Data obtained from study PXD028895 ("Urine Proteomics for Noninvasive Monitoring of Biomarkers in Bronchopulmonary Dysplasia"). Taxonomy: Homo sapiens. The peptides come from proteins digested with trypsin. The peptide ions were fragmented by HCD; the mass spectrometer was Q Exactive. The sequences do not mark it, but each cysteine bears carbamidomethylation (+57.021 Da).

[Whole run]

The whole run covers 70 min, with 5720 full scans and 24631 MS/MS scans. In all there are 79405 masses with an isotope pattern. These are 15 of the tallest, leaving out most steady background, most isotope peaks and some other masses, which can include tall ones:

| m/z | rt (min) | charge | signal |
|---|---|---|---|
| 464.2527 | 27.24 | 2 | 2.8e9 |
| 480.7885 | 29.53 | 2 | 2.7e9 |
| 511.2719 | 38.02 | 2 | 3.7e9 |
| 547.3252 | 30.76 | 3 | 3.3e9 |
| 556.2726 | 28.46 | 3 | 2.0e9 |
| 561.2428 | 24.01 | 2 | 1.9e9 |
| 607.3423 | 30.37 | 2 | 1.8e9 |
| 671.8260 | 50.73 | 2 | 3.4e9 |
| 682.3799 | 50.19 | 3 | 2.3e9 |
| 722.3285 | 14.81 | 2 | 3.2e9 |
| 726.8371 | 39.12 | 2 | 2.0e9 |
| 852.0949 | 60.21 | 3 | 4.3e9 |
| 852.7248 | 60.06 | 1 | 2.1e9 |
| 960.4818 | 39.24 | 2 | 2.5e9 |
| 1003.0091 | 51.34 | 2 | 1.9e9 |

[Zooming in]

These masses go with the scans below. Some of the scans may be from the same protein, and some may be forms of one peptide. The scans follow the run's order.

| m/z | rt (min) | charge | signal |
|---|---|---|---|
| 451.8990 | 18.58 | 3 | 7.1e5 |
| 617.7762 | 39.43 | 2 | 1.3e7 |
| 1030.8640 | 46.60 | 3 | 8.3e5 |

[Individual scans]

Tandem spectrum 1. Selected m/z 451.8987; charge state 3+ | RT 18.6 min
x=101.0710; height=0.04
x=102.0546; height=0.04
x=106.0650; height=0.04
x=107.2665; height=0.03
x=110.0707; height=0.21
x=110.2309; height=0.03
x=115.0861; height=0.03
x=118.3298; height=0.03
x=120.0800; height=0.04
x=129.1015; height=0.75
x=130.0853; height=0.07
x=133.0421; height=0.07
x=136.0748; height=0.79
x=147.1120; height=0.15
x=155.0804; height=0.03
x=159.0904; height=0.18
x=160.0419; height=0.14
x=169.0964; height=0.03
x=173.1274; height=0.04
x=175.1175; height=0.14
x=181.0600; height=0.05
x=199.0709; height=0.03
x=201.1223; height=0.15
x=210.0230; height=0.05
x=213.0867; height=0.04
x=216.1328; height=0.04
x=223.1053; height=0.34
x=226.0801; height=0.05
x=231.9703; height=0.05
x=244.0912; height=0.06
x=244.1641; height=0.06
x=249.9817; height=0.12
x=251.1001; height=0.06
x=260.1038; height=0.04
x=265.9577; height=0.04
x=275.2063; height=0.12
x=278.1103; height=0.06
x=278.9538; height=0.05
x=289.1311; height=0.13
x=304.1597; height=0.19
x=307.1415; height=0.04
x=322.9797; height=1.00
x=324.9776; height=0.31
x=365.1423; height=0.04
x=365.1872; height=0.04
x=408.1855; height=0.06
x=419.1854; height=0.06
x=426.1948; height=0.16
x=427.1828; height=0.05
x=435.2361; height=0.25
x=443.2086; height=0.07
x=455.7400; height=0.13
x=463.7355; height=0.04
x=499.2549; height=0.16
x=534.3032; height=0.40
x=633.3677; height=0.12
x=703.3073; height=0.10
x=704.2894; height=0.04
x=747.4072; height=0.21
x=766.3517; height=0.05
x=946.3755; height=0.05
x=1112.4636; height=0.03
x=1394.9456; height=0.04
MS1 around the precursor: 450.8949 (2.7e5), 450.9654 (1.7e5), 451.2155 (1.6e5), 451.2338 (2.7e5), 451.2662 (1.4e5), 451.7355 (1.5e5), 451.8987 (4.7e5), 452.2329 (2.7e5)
Labelled peaks:
147.11 y1
275.21 y2
435.24 y3
534.30 y4
633.37 y5
747.41 y6
455.74 y7++
499.25 y8++
244.09 b2
129.10 y1-H2O
130.09 y1-NH3
226.08 b2-H2O
426.19 b4-H2O
427.18 b4-NH3
703.31 b6-H2O
704.29 b6-NH3
101.07 a1
365.14 int. SYN
133.04 Imm-C(cam)
136.07 Imm-Y
Likeliest peptide: QDISYNVVCKK, probability 99%
From: Ephrin type-A receptor 4 (EPHA4, P54764)

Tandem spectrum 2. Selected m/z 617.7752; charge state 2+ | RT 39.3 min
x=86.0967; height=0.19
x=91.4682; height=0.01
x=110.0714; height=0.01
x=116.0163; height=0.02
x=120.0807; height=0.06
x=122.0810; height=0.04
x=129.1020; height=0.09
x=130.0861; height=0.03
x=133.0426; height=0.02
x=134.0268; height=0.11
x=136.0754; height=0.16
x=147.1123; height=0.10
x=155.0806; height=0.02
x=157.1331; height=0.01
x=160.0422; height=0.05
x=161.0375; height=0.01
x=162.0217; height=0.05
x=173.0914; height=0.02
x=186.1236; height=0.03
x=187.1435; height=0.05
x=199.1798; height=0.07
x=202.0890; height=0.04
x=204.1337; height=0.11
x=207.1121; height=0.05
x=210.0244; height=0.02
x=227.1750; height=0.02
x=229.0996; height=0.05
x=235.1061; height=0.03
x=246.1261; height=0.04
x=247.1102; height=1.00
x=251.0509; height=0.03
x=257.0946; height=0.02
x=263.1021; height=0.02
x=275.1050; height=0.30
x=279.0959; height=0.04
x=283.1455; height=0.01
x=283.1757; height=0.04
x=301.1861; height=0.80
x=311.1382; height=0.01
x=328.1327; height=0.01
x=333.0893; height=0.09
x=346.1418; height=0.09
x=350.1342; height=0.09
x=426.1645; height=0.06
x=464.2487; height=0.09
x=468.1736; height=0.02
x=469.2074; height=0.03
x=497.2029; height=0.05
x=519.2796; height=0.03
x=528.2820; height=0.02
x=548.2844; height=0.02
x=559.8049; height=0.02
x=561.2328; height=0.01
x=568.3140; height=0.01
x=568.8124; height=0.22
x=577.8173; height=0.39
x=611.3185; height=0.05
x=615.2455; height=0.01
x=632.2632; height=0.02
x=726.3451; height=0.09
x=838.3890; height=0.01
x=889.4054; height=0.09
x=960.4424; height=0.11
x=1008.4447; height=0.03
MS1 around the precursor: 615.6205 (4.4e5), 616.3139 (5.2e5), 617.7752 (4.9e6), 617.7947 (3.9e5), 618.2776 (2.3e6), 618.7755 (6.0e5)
Labelled peaks: none
Likeliest peptide: no peptide assigned
Several fragments fit a peptide of similar m/z: CLAYDFYPGK (2+), giving y1 147.11, y2 204.13, y3 301.19, y4 464.25, y5 611.32, y6 726.35, y7 889.41, y8 960.44

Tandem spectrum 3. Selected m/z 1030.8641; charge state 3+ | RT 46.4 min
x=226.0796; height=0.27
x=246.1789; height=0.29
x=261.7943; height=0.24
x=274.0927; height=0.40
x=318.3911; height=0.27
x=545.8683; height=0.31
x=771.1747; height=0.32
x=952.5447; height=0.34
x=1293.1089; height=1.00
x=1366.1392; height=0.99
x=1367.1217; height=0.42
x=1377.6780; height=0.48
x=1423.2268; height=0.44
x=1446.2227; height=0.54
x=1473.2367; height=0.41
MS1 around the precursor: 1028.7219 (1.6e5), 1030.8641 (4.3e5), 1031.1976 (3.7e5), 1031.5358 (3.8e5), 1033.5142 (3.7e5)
Labelled peaks: none
Likeliest peptide: no peptide assigned

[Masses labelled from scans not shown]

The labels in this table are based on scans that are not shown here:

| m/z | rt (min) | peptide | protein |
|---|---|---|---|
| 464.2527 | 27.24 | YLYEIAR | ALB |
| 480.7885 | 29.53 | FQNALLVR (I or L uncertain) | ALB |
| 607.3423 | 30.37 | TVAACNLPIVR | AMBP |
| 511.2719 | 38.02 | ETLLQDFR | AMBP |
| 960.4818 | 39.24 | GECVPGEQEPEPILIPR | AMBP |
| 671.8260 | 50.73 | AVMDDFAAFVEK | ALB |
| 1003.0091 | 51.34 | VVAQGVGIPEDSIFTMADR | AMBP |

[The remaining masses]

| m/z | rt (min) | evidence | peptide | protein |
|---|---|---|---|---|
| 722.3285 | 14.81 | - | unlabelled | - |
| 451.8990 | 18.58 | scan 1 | QDISYNVVCKK | EPHA4 |
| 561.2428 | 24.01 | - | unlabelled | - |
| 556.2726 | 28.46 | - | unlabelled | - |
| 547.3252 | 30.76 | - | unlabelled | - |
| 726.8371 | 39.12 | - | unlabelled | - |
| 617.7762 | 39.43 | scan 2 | unlabelled | - |
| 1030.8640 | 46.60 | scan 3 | unlabelled | - |
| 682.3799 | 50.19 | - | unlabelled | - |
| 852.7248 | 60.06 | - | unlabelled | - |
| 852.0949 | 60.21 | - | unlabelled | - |